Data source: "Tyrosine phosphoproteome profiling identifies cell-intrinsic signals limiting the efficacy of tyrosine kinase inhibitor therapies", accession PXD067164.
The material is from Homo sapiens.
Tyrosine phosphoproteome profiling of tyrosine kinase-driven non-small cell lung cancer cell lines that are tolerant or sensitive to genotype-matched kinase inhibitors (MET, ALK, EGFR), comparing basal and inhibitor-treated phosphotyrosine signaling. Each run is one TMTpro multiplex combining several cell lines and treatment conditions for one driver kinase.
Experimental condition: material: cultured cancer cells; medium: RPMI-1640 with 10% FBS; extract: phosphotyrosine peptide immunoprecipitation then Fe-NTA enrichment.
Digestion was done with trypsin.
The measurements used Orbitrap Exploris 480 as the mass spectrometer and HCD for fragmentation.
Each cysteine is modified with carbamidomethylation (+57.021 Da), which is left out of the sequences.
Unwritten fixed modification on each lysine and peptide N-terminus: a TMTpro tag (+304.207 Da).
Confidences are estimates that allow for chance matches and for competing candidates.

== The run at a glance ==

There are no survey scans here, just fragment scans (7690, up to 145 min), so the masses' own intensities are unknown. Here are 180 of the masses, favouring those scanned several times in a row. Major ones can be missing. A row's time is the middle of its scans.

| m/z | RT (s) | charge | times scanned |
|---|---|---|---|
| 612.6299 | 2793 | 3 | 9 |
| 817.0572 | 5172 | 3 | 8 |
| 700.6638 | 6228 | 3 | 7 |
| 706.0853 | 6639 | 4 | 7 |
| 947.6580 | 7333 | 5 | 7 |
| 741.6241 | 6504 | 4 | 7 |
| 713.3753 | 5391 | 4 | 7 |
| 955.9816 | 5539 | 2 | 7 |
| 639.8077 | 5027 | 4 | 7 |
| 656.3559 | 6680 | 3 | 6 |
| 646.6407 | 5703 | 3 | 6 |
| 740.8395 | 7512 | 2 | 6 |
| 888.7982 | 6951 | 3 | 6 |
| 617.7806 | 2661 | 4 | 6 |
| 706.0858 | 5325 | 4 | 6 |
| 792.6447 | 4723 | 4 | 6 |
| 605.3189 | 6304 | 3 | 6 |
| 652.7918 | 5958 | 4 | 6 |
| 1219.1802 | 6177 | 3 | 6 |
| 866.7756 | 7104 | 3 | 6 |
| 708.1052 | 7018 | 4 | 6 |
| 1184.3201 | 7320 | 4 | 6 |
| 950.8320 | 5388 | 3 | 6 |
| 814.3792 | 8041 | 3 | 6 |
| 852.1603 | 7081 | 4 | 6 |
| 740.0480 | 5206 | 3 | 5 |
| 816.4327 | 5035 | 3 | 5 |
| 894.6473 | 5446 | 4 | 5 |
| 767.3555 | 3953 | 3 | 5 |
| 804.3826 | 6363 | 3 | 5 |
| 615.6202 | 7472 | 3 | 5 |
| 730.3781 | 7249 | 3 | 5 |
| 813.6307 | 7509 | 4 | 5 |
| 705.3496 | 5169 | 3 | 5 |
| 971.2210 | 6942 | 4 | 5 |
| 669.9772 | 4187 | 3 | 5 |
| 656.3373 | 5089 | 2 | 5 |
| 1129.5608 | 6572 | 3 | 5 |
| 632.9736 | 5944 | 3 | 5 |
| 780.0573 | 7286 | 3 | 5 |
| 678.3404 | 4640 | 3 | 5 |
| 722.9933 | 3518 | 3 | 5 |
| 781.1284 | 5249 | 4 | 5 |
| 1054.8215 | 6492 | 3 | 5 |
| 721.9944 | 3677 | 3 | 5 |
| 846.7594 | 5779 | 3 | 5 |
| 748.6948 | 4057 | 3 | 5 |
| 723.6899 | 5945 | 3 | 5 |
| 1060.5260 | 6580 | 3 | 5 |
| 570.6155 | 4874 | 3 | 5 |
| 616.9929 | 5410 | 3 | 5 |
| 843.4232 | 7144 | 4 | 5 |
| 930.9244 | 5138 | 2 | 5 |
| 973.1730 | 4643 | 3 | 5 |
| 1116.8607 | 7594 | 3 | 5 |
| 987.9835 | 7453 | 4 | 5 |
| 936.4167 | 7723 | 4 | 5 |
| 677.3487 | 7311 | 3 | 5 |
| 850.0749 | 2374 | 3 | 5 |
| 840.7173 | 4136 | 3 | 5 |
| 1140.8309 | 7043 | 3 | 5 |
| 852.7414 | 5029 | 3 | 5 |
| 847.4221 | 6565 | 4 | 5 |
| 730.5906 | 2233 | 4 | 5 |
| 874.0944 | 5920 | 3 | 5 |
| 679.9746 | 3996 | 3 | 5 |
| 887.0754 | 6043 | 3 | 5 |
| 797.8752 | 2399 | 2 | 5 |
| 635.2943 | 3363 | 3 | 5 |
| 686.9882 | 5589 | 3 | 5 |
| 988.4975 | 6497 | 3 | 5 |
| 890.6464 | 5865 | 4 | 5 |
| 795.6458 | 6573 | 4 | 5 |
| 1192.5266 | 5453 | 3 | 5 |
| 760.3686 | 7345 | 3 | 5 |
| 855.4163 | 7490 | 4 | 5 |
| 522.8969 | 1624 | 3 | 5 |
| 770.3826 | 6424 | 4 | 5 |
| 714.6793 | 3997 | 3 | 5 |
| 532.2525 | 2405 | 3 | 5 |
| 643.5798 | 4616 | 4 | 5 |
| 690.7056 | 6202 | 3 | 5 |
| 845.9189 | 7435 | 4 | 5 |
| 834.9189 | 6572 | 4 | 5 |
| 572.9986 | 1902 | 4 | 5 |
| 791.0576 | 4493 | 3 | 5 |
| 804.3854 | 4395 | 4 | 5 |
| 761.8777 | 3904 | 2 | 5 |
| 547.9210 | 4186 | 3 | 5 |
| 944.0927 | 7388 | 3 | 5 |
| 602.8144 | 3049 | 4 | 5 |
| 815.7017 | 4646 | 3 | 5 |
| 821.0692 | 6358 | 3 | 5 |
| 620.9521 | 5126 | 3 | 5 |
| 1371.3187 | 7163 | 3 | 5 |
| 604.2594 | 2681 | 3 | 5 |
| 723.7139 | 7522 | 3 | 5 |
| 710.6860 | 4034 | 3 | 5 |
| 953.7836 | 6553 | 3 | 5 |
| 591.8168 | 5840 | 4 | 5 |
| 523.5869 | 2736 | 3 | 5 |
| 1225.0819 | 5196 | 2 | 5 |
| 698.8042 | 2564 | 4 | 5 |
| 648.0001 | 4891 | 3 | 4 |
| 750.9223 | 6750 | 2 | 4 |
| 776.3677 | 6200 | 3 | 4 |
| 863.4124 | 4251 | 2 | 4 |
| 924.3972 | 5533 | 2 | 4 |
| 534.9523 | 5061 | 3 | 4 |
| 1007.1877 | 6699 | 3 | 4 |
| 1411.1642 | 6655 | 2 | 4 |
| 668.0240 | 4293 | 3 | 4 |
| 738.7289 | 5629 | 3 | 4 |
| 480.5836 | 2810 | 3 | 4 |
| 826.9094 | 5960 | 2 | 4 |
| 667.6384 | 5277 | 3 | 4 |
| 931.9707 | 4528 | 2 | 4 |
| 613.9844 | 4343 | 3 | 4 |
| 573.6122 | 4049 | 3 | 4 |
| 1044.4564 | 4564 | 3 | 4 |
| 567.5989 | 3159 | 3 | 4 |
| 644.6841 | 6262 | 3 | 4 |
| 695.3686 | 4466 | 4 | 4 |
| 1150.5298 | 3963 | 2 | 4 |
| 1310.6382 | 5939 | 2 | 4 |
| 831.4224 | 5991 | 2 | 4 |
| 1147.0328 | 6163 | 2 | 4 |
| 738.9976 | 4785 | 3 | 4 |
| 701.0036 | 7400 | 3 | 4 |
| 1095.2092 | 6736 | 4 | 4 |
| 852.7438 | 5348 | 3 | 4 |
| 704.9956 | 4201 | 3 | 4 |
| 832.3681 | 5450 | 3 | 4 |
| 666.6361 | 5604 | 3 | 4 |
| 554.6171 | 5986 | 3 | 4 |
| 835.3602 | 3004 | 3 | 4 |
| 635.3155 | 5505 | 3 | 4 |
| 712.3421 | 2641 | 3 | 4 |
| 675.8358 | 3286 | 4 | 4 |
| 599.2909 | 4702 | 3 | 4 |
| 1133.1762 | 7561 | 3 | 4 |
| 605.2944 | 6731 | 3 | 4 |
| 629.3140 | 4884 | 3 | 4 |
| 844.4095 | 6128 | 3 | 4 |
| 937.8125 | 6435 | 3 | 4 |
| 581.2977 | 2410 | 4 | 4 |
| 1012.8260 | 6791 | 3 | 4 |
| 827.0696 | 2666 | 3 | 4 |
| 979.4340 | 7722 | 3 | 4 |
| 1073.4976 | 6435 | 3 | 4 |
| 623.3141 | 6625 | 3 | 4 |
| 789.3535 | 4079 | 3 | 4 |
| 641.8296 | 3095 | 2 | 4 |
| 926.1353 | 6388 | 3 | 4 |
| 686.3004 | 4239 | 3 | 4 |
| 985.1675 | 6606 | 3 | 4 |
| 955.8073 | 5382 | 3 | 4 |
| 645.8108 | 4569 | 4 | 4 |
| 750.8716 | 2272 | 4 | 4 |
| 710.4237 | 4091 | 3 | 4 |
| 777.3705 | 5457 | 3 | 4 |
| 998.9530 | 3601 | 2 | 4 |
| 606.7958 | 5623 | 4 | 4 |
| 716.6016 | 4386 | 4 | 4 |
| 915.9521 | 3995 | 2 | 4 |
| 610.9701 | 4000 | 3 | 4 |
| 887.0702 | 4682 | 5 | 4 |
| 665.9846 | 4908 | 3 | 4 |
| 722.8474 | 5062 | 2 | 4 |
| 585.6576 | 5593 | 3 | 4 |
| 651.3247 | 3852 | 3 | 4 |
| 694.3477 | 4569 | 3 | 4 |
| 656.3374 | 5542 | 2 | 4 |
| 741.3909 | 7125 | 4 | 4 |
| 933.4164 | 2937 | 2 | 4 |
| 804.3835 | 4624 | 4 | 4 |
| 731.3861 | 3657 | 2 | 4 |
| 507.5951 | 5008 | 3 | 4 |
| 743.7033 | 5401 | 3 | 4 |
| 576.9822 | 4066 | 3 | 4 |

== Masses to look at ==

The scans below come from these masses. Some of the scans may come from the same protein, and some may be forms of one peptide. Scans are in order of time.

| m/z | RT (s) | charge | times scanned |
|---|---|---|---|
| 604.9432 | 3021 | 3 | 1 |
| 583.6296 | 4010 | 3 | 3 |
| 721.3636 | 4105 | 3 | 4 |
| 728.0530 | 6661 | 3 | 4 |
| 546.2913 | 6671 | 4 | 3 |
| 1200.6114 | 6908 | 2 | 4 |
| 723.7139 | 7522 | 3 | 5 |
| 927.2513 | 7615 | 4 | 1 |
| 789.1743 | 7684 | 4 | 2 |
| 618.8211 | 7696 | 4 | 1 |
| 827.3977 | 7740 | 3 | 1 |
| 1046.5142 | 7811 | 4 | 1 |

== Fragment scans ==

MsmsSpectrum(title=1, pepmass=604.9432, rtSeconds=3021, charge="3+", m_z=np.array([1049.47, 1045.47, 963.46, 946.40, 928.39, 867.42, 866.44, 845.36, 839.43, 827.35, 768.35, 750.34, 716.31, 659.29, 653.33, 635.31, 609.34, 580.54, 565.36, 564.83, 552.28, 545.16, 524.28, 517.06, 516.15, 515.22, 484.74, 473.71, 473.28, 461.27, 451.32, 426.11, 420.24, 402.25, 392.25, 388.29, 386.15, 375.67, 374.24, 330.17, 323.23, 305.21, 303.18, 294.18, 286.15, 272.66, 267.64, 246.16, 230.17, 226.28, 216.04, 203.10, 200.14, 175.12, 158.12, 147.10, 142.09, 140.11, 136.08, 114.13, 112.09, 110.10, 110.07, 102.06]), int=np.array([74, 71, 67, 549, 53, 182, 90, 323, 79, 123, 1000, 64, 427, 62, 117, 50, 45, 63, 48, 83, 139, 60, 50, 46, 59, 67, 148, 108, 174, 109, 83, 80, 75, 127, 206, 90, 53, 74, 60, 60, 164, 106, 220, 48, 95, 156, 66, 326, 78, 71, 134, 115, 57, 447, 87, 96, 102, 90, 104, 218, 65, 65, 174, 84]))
Interpreted peaks:
mz,ion
175.12,y(1) +R
303.18,y(2) +Q
402.25,y(3) +V
473.28,y(4) +A
716.31,y(5) +Y[+79.9663]
845.36,y(6) +E
946.40,y(7) +T
473.71,y(7)++
1045.47,y(8) +V
392.25,b(1) +S
552.28,b(2) +C
653.33,b(3) +T
768.35,b(4) +D
867.42,b(5) +V
286.15,y(2)-NH3
827.35,y(6)-H2O
928.39,y(7)-H2O
635.31,b(3)-H2O
750.34,b(4)-H2O
524.28,a(2)
839.43,a(5)
545.16,int. TEY[+79.9663]A
102.06,E immonium
112.09,R-NH3 immonium
136.08,Y immonium
216.04,Y(ph) immonium
305.21,whole tag
Call: SCTDVTEY[+79.9663]AVQR (confidence 99%)

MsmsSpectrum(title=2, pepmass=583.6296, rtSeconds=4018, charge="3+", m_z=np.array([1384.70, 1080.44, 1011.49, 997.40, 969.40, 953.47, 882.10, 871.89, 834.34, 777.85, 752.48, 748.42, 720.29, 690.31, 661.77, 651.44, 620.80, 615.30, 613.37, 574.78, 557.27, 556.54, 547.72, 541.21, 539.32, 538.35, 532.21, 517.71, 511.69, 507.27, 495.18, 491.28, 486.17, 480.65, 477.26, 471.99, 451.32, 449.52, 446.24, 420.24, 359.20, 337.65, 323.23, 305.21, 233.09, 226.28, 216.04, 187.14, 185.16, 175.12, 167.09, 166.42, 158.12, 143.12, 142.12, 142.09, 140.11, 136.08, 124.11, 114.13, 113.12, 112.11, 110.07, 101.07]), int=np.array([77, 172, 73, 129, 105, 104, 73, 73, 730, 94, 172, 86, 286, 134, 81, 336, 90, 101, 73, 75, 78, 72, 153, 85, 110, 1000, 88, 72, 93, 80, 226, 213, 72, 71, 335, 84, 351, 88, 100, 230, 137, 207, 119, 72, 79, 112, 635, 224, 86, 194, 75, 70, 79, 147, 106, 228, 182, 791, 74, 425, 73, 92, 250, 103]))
Interpreted peaks:
mz,ion
451.32,y(1) +K
538.35,y(2) +S
651.44,y(3) +L
752.48,y(4) +T
420.24,b(1) +D
477.26,b(2) +G
720.29,b(3) +Y[+79.9663]
834.34,b(4) +N
997.40,b(5) +Y
1080.44,b(6)-H2O
969.40,a(5)
136.08,Y immonium
216.04,Y(ph) immonium
305.21,whole tag
Call: DGY[+79.9663]NYTLSK (confidence 99%)

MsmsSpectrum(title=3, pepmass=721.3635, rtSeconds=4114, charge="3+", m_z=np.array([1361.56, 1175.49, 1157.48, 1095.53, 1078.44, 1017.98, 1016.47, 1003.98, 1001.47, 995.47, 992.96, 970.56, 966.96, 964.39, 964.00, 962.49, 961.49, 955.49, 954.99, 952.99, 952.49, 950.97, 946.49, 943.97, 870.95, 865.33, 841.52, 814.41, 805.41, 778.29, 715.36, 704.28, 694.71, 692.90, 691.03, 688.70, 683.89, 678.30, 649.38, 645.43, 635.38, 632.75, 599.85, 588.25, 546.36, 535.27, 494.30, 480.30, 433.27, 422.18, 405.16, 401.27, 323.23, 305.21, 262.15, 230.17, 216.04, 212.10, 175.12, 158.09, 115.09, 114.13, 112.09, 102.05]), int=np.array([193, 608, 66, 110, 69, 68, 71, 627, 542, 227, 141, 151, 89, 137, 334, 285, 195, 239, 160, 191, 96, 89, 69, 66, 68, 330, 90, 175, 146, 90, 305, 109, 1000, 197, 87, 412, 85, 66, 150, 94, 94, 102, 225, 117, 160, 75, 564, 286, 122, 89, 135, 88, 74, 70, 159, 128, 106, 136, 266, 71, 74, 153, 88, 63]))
Interpreted peaks:
mz,ion
175.12,y(1) +R
262.15,y(2) +S
422.18,y(3) +C
535.27,y(4) +I
778.29,y(5) +Y[+79.9663]
865.33,y(6) +S
964.39,y(7) +V
1078.44,y(8) +N
1175.49,y(9) +P
588.25,y(9)++
1361.56,y(11) +GE
433.27,b(1) +Q
546.36,b(2) +L
645.43,b(3) +V
401.27,b(4)++ +R
494.30,b(6)++ +GE
599.85,b(8)++ +PN
649.38,b(9)++ +V
692.90,b(10)++ +S
814.41,b(11)++ +Y[+79.9663]
870.95,b(12)++ +I
950.97,b(13)++ +C
158.09,y(1)-NH3
405.16,y(3)-NH3
1157.48,y(9)-H2O
841.52,b(5)-NH3
970.56,b(6)-NH3
683.89,b(10)-H2O++
805.41,b(11)-H2O++
688.70,precursor-H3PO4+++
715.36,precursor-H2O+++
212.10,int. PN
102.05,E immonium
112.09,R-NH3 immonium
216.04,Y(ph) immonium
305.21,whole tag
Call: QLVRGEPNVSY[+79.9663]ICSR (confidence 99%)

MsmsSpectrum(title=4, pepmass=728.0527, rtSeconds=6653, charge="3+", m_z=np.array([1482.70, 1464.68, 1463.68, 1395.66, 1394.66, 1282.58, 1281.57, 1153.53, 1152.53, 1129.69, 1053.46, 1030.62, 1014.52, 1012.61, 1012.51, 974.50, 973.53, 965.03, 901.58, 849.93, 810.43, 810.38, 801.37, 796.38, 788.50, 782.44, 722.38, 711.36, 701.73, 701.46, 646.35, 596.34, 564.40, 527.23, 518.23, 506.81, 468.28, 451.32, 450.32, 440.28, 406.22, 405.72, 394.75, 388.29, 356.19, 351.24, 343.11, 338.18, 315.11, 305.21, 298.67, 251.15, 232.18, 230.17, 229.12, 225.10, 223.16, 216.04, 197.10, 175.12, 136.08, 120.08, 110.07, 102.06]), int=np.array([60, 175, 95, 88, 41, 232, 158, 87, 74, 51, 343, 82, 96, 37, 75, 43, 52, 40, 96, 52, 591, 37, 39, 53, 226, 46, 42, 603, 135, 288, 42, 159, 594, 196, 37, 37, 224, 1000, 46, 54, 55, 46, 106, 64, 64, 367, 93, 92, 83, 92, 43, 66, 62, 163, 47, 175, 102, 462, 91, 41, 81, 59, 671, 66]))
Interpreted peaks:
mz,ion
451.32,y(1) +K
564.40,y(2) +I
701.46,y(3) +H
351.24,y(3)++
788.50,y(4) +S
394.75,y(4)++
901.58,y(5) +L
1030.62,y(6) +E
1129.69,y(7) +V
468.28,b(1) +Y
596.34,b(2) +Q
711.36,b(3) +D
810.43,b(4) +V
1053.46,b(5) +Y[+79.9663]
1152.53,b(6) +V
1281.57,b(7) +E
1394.66,b(8) +L
1012.61,y(6)-H2O
506.81,y(6)-H2O++
1463.68,b(9)-H2O
440.28,a(1)
782.44,a(4)
722.38,precursor-NH3+++
197.10,int. SH-CO
223.16,int. HI-CO
225.10,int. SH
229.12,int. VE
251.15,int. HI
315.11,int. VY[+79.9663]-CO
338.18,int. LSH
343.11,int. VY[+79.9663]
102.06,E immonium
110.07,H immonium
136.08,Y immonium
216.04,Y(ph) immonium
305.21,whole tag
1153.53,b(6) 13C
1282.58,b(7) 13C
Call: YQDVY[+79.9663]VELSHIK (confidence 99%)

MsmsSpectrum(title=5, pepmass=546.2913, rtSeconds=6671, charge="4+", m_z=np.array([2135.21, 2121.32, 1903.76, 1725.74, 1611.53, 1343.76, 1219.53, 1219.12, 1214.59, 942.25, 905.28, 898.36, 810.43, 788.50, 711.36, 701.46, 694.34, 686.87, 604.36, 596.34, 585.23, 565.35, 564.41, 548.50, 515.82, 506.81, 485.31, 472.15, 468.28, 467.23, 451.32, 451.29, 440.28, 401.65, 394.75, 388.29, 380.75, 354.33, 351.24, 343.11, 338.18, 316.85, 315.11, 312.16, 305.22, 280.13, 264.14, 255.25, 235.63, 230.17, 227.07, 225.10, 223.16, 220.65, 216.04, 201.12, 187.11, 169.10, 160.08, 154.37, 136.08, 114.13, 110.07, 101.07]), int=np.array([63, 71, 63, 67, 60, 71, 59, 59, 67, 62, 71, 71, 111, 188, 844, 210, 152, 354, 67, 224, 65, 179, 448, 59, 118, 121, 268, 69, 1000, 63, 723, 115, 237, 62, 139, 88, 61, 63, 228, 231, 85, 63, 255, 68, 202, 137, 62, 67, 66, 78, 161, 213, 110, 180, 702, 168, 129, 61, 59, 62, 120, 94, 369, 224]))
Same neutral mass as scan 4, in a different charge state and at about the same time. The peaks in common include that scan's b(3), b(4), y(1), y(2), y(3), y(3)++, y(4) and y(4)++.
Interpreted peaks:
mz,ion
451.32,y(1) +K
564.41,y(2) +I
701.46,y(3) +H
351.24,y(3)++
788.50,y(4) +S
394.75,y(4)++
451.29,y(5)++ +L
515.82,y(6)++ +E
565.35,y(7)++ +V
686.87,y(8)++ +Y[+79.9663]
468.28,b(1) +Y
596.34,b(2) +Q
711.36,b(3) +D
810.43,b(4) +V
506.81,y(6)-H2O++
694.34,b(3)-NH3
440.28,a(1)
201.12,int. LS
225.10,int. SH
315.11,int. VY[+79.9663]-CO
338.18,int. LSH
343.11,int. VY[+79.9663]
467.23,int. ELSH
472.15,int. Y[+79.9663]VE
585.23,int. Y[+79.9663]VEL
101.07,Q immonium
110.07,H immonium
136.08,Y immonium
216.04,Y(ph) immonium
305.22,whole tag
Call: YQDVY[+79.9663]VELSHIK (confidence 99%)

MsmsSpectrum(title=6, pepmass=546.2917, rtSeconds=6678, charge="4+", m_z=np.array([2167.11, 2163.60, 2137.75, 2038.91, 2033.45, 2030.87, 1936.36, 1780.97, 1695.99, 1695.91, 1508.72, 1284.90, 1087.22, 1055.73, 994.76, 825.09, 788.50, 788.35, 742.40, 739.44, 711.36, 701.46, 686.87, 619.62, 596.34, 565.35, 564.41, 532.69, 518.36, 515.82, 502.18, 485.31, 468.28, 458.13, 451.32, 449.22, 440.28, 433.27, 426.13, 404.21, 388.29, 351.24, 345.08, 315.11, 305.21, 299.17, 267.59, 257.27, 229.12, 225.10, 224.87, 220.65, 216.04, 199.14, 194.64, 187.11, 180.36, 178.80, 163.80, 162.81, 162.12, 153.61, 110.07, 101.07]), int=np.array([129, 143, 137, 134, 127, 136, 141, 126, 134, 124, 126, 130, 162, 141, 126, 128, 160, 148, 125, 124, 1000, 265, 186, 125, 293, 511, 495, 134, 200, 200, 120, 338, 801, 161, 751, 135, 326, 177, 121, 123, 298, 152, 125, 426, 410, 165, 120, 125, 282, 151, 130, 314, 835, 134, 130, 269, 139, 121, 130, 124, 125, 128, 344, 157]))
Same neutral mass as scan 4, in a different charge state and at about the same time. Shared peaks include that scan's b(1), b(2), b(3), y(1), y(2), y(3), y(3)++ and y(4).
Interpreted peaks:
mz,ion
451.32,y(1) +K
564.41,y(2) +I
701.46,y(3) +H
351.24,y(3)++
788.50,y(4) +S
515.82,y(6)++ +EL
565.35,y(7)++ +V
686.87,y(8)++ +Y[+79.9663]
468.28,b(1) +Y
596.34,b(2) +Q
711.36,b(3) +D
440.28,a(1)
458.13,int. DVY[+79.9663]
101.07,Q immonium
110.07,H immonium
216.04,Y(ph) immonium
305.21,whole tag
Call: YQDVY[+79.9663]VELSHIK (confidence 99%)

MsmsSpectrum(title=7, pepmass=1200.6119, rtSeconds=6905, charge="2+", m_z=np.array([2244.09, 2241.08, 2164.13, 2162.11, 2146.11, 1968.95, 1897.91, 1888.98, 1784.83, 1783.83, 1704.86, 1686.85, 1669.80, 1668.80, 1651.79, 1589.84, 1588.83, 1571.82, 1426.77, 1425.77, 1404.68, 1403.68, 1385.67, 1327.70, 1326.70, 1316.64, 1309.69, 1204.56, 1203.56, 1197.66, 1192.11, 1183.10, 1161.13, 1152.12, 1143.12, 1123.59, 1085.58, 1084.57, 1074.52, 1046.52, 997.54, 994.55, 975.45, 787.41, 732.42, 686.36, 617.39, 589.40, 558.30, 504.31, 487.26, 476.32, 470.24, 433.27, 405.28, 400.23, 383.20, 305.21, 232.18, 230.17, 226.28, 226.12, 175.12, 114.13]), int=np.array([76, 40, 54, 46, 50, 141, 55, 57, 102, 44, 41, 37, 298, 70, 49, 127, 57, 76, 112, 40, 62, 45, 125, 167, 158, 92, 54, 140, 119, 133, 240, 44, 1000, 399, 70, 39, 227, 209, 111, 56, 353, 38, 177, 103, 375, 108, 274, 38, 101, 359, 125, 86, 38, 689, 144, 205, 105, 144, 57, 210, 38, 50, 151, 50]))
Interpreted peaks:
mz,ion
175.12,y(1) +R
400.23,y(3) +PQ
487.26,y(4) +S
558.30,y(5) +A
686.36,y(6) +Q
787.41,y(7) +T
997.54,y(9) +PL
1084.57,y(10) +S
1197.66,y(11) +L
1326.70,y(12) +E
1425.77,y(13) +V
1668.80,y(14) +Y[+79.9663]
1783.83,y(15) +D
433.27,b(1) +Q
504.31,b(2) +A
617.39,b(3) +L
732.42,b(4) +D
975.45,b(5) +Y[+79.9663]
1074.52,b(6) +V
1203.56,b(7) +E
1316.64,b(8) +L
1403.68,b(9) +S
383.20,y(3)-NH3
470.24,y(4)-NH3
1385.67,b(9)-H2O
405.28,a(1)
476.32,a(2)
589.40,a(3)
1046.52,a(6)
1192.11,precursor-NH3++
226.12,int. PQ
305.21,whole tag
1085.58,y(10) 13C
1204.56,b(7) 13C
1327.70,y(12) 13C
1404.68,b(9) 13C
Call: QALDY[+79.9663]VELSPLTQASPQR (confidence 99%)

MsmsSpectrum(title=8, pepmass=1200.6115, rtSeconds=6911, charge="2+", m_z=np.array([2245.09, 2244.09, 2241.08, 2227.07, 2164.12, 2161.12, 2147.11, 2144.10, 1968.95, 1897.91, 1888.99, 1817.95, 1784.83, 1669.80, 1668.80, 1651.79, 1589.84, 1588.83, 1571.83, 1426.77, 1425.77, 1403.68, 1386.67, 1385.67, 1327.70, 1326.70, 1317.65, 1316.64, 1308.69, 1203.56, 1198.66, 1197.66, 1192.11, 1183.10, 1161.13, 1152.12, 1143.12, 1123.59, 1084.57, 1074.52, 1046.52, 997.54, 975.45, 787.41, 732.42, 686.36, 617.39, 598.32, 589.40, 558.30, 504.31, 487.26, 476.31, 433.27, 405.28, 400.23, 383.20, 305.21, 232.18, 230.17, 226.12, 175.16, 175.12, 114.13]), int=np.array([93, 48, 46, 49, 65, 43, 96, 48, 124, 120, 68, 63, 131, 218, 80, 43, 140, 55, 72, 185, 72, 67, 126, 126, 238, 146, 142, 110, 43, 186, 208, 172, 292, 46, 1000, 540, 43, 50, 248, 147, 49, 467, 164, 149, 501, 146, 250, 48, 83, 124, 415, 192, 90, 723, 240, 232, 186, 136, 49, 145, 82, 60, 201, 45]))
The same precursor as scan 7 and at about the same time. Recurring here: scan 7's y(6), y(7), y(9), y(10), y(11), y(12), y(13) and y(14).
Interpreted peaks:
mz,ion
175.12,y(1) +R
400.23,y(3) +PQ
487.26,y(4) +S
558.30,y(5) +A
686.36,y(6) +Q
787.41,y(7) +T
997.54,y(9) +PL
1084.57,y(10) +S
1197.66,y(11) +L
1326.70,y(12) +E
1425.77,y(13) +V
1668.80,y(14) +Y[+79.9663]
433.27,b(1) +Q
504.31,b(2) +A
617.39,b(3) +L
732.42,b(4) +D
975.45,b(5) +Y[+79.9663]
1074.52,b(6) +V
1203.56,b(7) +E
1316.64,b(8) +L
1403.68,b(9) +S
383.20,y(3)-NH3
1308.69,y(12)-H2O
1385.67,b(9)-H2O
405.28,a(1)
476.31,a(2)
589.40,a(3)
1046.52,a(6)
1192.11,precursor-NH3++
226.12,int. PQ
598.32,int. PLTQAS
305.21,whole tag
1198.66,y(11) 13C
1317.65,b(8) 13C
1327.70,y(12) 13C
1386.67,b(9)-H2O 13C
Call: QALDY[+79.9663]VELSPLTQASPQR (confidence 99%)

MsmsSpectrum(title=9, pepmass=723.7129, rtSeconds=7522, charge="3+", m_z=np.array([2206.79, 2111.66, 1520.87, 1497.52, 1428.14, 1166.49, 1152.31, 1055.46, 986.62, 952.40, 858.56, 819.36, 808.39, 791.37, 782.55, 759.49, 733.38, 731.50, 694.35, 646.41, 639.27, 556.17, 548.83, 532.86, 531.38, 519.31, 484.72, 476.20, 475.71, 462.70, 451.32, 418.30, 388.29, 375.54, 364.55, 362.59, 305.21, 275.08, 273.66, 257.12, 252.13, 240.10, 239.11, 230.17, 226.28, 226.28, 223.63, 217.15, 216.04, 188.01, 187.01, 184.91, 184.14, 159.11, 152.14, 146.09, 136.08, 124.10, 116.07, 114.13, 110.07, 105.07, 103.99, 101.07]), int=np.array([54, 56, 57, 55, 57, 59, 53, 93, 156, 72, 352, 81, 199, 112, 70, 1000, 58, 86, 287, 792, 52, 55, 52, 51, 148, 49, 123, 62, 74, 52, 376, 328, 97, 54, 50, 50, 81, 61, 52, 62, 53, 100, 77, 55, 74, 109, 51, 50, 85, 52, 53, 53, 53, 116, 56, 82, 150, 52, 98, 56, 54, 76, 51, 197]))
Interpreted peaks:
mz,ion
451.32,y(1) +K
694.35,y(2) +Y[+79.9663]
808.39,y(3) +N
484.72,y(4)++ +C
1055.46,y(5) +S
418.30,b(1) +L
531.38,b(2) +L
646.41,b(3) +D
759.49,b(4) +L
858.56,b(5) +V
986.62,b(6) +Q
791.37,y(3)-NH3
476.20,y(4)-NH3++
1166.49,y(6)-NH3
731.50,a(4)
257.12,int. QQ
275.08,int. CN
101.07,Q immonium
136.08,Y immonium
216.04,Y(ph) immonium
305.21,whole tag
Call: LLDLVQQSCNY[+79.9663]K (confidence 99%)

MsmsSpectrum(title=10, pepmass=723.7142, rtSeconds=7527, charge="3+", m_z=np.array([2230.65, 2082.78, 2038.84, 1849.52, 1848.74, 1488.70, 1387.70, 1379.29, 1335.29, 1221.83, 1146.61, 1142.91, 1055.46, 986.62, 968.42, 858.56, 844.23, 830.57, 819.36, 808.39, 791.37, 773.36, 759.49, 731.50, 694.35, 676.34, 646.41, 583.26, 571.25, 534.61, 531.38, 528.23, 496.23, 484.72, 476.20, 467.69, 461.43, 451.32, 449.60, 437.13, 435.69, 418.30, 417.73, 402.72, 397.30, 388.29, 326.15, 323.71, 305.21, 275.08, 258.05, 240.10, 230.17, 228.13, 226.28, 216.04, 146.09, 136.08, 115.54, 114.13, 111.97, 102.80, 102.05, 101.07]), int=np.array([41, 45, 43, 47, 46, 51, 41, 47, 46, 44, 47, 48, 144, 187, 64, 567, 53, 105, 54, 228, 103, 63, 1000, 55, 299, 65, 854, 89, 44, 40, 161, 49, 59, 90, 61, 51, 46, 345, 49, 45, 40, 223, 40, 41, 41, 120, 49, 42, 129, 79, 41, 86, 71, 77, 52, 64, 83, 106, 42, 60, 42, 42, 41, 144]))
Same precursor as scan 9 and at about the same time. Recurring here: that scan's b(4), b(5), b(6), y(1), y(2), y(3), y(4)++ and y(5).
Interpreted peaks:
mz,ion
451.32,y(1) +K
694.35,y(2) +Y[+79.9663]
808.39,y(3) +N
968.42,y(4) +C
484.72,y(4)++
1055.46,y(5) +S
528.23,y(5)++
418.30,b(1) +L
531.38,b(2) +L
646.41,b(3) +D
759.49,b(4) +L
858.56,b(5) +V
986.62,b(6) +Q
676.34,y(2)-H2O
791.37,y(3)-NH3
476.20,y(4)-NH3++
583.26,y(6)-H2O++
731.50,a(4)
830.57,a(5)
228.13,int. VQ
275.08,int. CN
101.07,Q immonium
136.08,Y immonium
216.04,Y(ph) immonium
305.21,whole tag
Call: LLDLVQQSCNY[+79.9663]K (confidence 99%)

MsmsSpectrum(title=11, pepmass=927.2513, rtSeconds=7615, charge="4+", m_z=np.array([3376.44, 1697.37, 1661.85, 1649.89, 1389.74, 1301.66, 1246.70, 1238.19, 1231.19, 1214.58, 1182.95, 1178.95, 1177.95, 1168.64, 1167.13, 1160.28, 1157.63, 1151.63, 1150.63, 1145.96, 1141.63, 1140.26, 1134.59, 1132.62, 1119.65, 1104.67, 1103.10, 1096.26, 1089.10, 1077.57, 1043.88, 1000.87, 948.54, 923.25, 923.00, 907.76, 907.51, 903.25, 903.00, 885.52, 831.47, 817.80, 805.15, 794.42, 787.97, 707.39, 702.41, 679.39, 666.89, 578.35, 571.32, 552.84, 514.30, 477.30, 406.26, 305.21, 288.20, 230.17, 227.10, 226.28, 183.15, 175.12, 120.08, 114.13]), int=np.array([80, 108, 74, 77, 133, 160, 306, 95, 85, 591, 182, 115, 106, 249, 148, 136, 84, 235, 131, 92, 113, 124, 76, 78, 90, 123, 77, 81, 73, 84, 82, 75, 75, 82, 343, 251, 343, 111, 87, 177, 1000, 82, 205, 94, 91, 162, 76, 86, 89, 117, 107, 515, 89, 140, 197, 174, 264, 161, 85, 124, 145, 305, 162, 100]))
Interpreted peaks:
mz,ion
175.12,y(1) +R
288.20,y(2) +I
514.30,y(4) +PE
571.32,y(5) +G
1104.67,y(7) +TK
552.84,y(7)++
666.89,y(9)++ +LD
702.41,y(10)++ +A
885.52,y(14)++
1141.63,y(17)++ +LY[+79.9663]R
1246.70,y(19)++ +PI
831.47,y(19)+++
406.26,b(1) +T
477.30,b(2) +A
578.35,b(3) +T
707.39,b(4) +E
794.42,b(5) +S
1214.58,b(9)
1301.66,b(21)++
1140.26,b(26)+++
1177.95,b(27)+++ +I
1132.62,y(17)-H2O++
1238.19,y(19)-NH3++
679.39,a(4)
923.00,precursor-NH3++++
227.10,int. PE
120.08,F immonium
305.21,whole tag
923.25,precursor-NH3++++ 13C
Call: TATESFASDPILY[+79.9663]RPVAVALDTKGPEIR (confidence 99%)

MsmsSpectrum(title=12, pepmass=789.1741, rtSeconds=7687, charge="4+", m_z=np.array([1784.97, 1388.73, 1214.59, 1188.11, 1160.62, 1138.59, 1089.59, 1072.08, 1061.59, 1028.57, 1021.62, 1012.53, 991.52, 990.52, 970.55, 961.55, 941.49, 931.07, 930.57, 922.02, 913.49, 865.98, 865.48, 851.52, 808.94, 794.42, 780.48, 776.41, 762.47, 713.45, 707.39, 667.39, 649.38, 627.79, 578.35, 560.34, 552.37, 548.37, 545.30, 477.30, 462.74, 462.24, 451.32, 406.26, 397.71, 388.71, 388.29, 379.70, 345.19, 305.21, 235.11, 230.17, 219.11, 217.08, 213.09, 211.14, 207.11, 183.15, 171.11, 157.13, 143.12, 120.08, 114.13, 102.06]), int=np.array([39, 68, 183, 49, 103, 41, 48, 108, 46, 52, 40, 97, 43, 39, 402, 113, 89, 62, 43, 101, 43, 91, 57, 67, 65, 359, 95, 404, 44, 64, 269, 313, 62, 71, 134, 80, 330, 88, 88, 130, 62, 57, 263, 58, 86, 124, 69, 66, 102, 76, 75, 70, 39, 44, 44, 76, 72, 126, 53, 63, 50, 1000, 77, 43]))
Compared with scan 11, the neutral mass is about 552.31 Da lighter. The peaks in common include that scan's b(1), b(2), b(3), b(4), b(5) and b(9). Moved by the same mass, divided by the ion's charge: that scan's y(7) to 552.37 (y(2) here), y(17)++ to 865.48 (y(12)++ here), y(19)++ to 970.55 (y(14)++ here).
Interpreted peaks:
mz,ion
451.32,y(1) +K
552.37,y(2) +T
667.39,y(3) +D
780.48,y(4) +L
851.52,y(5) +A
1021.62,y(7) +AV
808.94,y(11)++
865.48,y(12)++ +L
922.02,y(13)++ +I
970.55,y(14)++ +P
406.26,b(1) +T
477.30,b(2) +A
578.35,b(3) +T
707.39,b(4) +E
794.42,b(5) +S
941.49,b(6) +F
1012.53,b(7) +A
1214.59,b(9) +SD
649.38,y(3)-H2O
762.47,y(4)-H2O
961.55,y(14)-H2O++
560.34,b(3)-H2O
776.41,b(5)-H2O
913.49,a(6)
143.12,int. VA-CO
171.11,int. VA
183.15,int. PI-CO
207.11,int. SF-CO
211.14,int. PI
213.09,int. DP
217.08,int. ES
219.11,int. FA
235.11,int. SF
102.06,E immonium
120.08,F immonium
305.21,whole tag
865.98,y(12)++ 13C
Call: TATESFASDPILY[+79.9663]RPVAVALDTK (confidence 99%)

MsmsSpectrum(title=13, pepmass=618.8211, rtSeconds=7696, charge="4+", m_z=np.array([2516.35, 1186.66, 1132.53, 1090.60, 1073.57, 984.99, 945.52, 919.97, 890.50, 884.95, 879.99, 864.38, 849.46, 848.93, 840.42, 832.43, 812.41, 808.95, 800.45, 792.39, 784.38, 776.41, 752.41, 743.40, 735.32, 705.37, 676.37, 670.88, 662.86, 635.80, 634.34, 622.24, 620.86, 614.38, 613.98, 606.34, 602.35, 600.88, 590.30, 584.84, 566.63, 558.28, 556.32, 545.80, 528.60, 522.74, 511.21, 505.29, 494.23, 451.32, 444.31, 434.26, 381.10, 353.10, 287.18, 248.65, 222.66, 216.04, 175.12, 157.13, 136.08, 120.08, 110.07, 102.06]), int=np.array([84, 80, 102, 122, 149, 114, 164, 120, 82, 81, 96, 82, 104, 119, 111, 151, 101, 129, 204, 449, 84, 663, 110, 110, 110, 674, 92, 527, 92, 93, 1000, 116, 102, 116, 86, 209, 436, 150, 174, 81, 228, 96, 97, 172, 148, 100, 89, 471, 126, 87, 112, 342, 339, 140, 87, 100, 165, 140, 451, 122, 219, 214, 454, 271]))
Interpreted peaks:
mz,ion
175.12,y(1) +R
444.31,y(3) +LR
222.66,y(3)++
287.18,y(4)++ +E
849.46,y(6) +FE
1090.60,y(8) +QL
545.80,y(8)++
602.35,y(9)++ +L
670.88,y(10)++ +H
792.39,y(11)++ +Y[+79.9663]
528.60,y(11)+++
848.93,y(12)++ +I
919.97,y(14)++ +AA
434.26,b(1) +E
505.29,b(2) +A
634.34,b(3) +E
705.37,b(4) +A
776.41,b(5) +A
1132.53,b(7) +IY[+79.9663]
812.41,b(11)++
556.32,y(4)-NH3
832.43,y(6)-NH3
945.52,y(7)-NH3
1073.57,y(8)-NH3
1186.66,y(9)-NH3
840.42,y(12)-NH3++
606.34,a(3)
353.10,int. Y[+79.9663]H-CO
381.10,int. Y[+79.9663]H
622.24,int. Y[+79.9663]HLQ
102.06,E immonium
110.07,H immonium
120.08,F immonium
136.08,Y immonium
216.04,Y(ph) immonium
Call: EAEAAIY[+79.9663]HLQLFEELRR (confidence 99%)

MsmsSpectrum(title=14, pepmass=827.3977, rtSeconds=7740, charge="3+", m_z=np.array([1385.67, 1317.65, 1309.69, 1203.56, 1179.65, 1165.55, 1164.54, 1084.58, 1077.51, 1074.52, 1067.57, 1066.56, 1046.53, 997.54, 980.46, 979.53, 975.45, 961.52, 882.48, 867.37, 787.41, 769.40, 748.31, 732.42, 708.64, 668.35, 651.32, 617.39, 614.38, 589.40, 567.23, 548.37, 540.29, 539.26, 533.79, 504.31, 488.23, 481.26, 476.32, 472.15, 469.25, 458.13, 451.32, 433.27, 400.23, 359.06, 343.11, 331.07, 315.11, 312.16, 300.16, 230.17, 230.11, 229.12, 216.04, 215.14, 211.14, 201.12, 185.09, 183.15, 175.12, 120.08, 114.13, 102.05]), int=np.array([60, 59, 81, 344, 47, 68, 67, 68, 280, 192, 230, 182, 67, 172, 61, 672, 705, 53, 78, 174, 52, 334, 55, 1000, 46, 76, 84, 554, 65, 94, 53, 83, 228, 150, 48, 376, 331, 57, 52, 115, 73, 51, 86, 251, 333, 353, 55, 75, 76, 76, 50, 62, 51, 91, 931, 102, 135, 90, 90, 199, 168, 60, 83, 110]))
Compared with scan 7, this peptide measures about 79.96 Da heavier. Shared peaks include that scan's b(2), b(3), b(4), b(5), b(6), b(7), y(1) and y(3). Shifted by that mass: scan 7's y(4) to 567.23, y(7) to 867.37, y(9) to 1077.51, y(10) to 1164.54.
Interpreted peaks:
mz,ion
175.12,y(1) +R
400.23,y(3) +PQ
567.23,y(4) +S[+79.9663]
867.37,y(7) +TQA
980.46,y(8) +L
1077.51,y(9) +P
539.26,y(9)++
1164.54,y(10) +S
433.27,b(1) +Q
504.31,b(2) +A
617.39,b(3) +L
732.42,b(4) +D
975.45,b(5) +Y[+79.9663]
1074.52,b(6) +V
1203.56,b(7) +E
469.25,y(4)-H3PO4
540.29,y(5)-H3PO4
668.35,y(6)-H3PO4
748.31,y(6)-H2O
769.40,y(7)-H3PO4
882.48,y(8)-H3PO4
979.53,y(9)-H3PO4
1066.56,y(10)-H3PO4
533.79,y(10)-H3PO4++
1179.65,y(11)-H3PO4
1385.67,b(9)-H2O
476.32,a(2)
589.40,a(3)
1046.53,a(6)
183.15,int. PL-CO
185.09,int. SP
201.12,int. LS
211.14,int. PL
215.14,int. LT
229.12,int. LD
230.11,int. TQ
300.16,int. ALD
315.11,int. Y[+79.9663]V-CO
331.07,int. DY[+79.9663]-CO
343.11,int. Y[+79.9663]V
359.06,int. DY[+79.9663]
458.13,int. DY[+79.9663]V
472.15,int. LDY[+79.9663]
102.05,E immonium
216.04,Y(ph) immonium
1067.57,y(10)-H3PO4 13C
1165.55,y(10) 13C
Call: QALDY[+79.9663]VELSPLTQAS[+79.9663]PQR (confidence 99%)

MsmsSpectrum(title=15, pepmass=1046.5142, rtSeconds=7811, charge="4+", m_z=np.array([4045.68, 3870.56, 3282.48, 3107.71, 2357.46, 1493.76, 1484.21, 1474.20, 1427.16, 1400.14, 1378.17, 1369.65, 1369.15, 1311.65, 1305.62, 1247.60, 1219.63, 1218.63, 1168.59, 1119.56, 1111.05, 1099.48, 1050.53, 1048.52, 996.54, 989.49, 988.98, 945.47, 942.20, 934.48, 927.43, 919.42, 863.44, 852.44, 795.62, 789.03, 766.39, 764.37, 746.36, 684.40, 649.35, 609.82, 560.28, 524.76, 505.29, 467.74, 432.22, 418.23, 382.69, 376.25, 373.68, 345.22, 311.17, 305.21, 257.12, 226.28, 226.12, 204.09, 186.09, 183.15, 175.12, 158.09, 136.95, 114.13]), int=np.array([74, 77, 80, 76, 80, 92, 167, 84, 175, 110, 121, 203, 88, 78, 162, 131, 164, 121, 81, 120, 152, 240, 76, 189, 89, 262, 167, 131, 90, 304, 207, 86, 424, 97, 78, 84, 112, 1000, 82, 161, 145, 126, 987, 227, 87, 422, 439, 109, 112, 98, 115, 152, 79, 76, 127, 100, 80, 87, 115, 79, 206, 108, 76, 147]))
Interpreted peaks:
mz,ion
175.12,y(1) +R
345.22,y(3) +AV
684.40,y(6) +PLE
927.43,y(7) +Y[+79.9663]
1099.48,y(9) +GD
766.39,y(10)++ +K
852.44,y(12)++ +TA
945.47,y(14)++ +GE
988.98,y(15)++ +S
1111.05,y(17)++ +ML
1247.60,y(19)++ +CI
1369.15,y(22)++ +GAD
376.25,b(1) +A
505.29,b(2) +E
649.35,b(4) +GS
764.37,b(5) +D
863.44,b(6) +V
934.48,b(7) +A
1048.52,b(8) +N
1119.56,b(9) +A
1218.63,b(10) +V
158.09,y(1)-NH3
1474.20,y(24)-H2O++
746.36,b(5)-H2O
186.09,int. AN
257.12,int. ANA
305.21,whole tag
989.49,y(15)++ 13C
1219.63,b(10) 13C
1369.65,y(22)++ 13C
Call: AEGSDVANAVLDGADCIMLSGETAKGDY[+79.9663]PLEAVR (confidence 99%)

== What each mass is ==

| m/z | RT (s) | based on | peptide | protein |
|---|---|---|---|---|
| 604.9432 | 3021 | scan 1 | SCTDVTEY[+79.9663]AVQR | TRIOBP |
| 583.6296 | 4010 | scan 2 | DGY[+79.9663]NYTLSK | S100A11 |
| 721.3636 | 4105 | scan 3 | QLVRGEPNVSY[+79.9663]ICSR | GSK3B (or a close relative) |
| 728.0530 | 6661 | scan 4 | YQDVY[+79.9663]VELSHIK | TRIOBP |
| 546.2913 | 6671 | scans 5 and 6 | YQDVY[+79.9663]VELSHIK | TRIOBP |
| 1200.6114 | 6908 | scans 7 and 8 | QALDY[+79.9663]VELSPLTQASPQR | TRIOBP |
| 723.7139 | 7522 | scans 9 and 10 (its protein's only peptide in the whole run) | LLDLVQQSCNY[+79.9663]K | SNU13 (rests on one peptide) |
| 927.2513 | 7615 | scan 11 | TATESFASDPILY[+79.9663]RPVAVALDTKGPEIR | PKM |
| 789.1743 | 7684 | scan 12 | TATESFASDPILY[+79.9663]RPVAVALDTK | PKM |
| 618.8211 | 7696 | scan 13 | EAEAAIY[+79.9663]HLQLFEELRR | PKM |
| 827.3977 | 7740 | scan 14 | QALDY[+79.9663]VELSPLTQAS[+79.9663]PQR | TRIOBP |
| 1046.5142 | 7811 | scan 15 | AEGSDVANAVLDGADCIMLSGETAKGDY[+79.9663]PLEAVR | PKM |

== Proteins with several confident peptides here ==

- Scans 1, 4, 5, 6, 7, 8 and 14: 3 peptides of TRIO and F-actin-binding protein (TRIOBP, Q9H2D6). These scans cover residues 1841-1852, 1941-1958 and 2321-2332 of its 2365 residues.
- Scans 11, 12, 13 and 15: 4 peptides of Pyruvate kinase PKM (PKM, P14618). These scans cover residues 93-120, 343-376 and 384-400 of its 531 residues.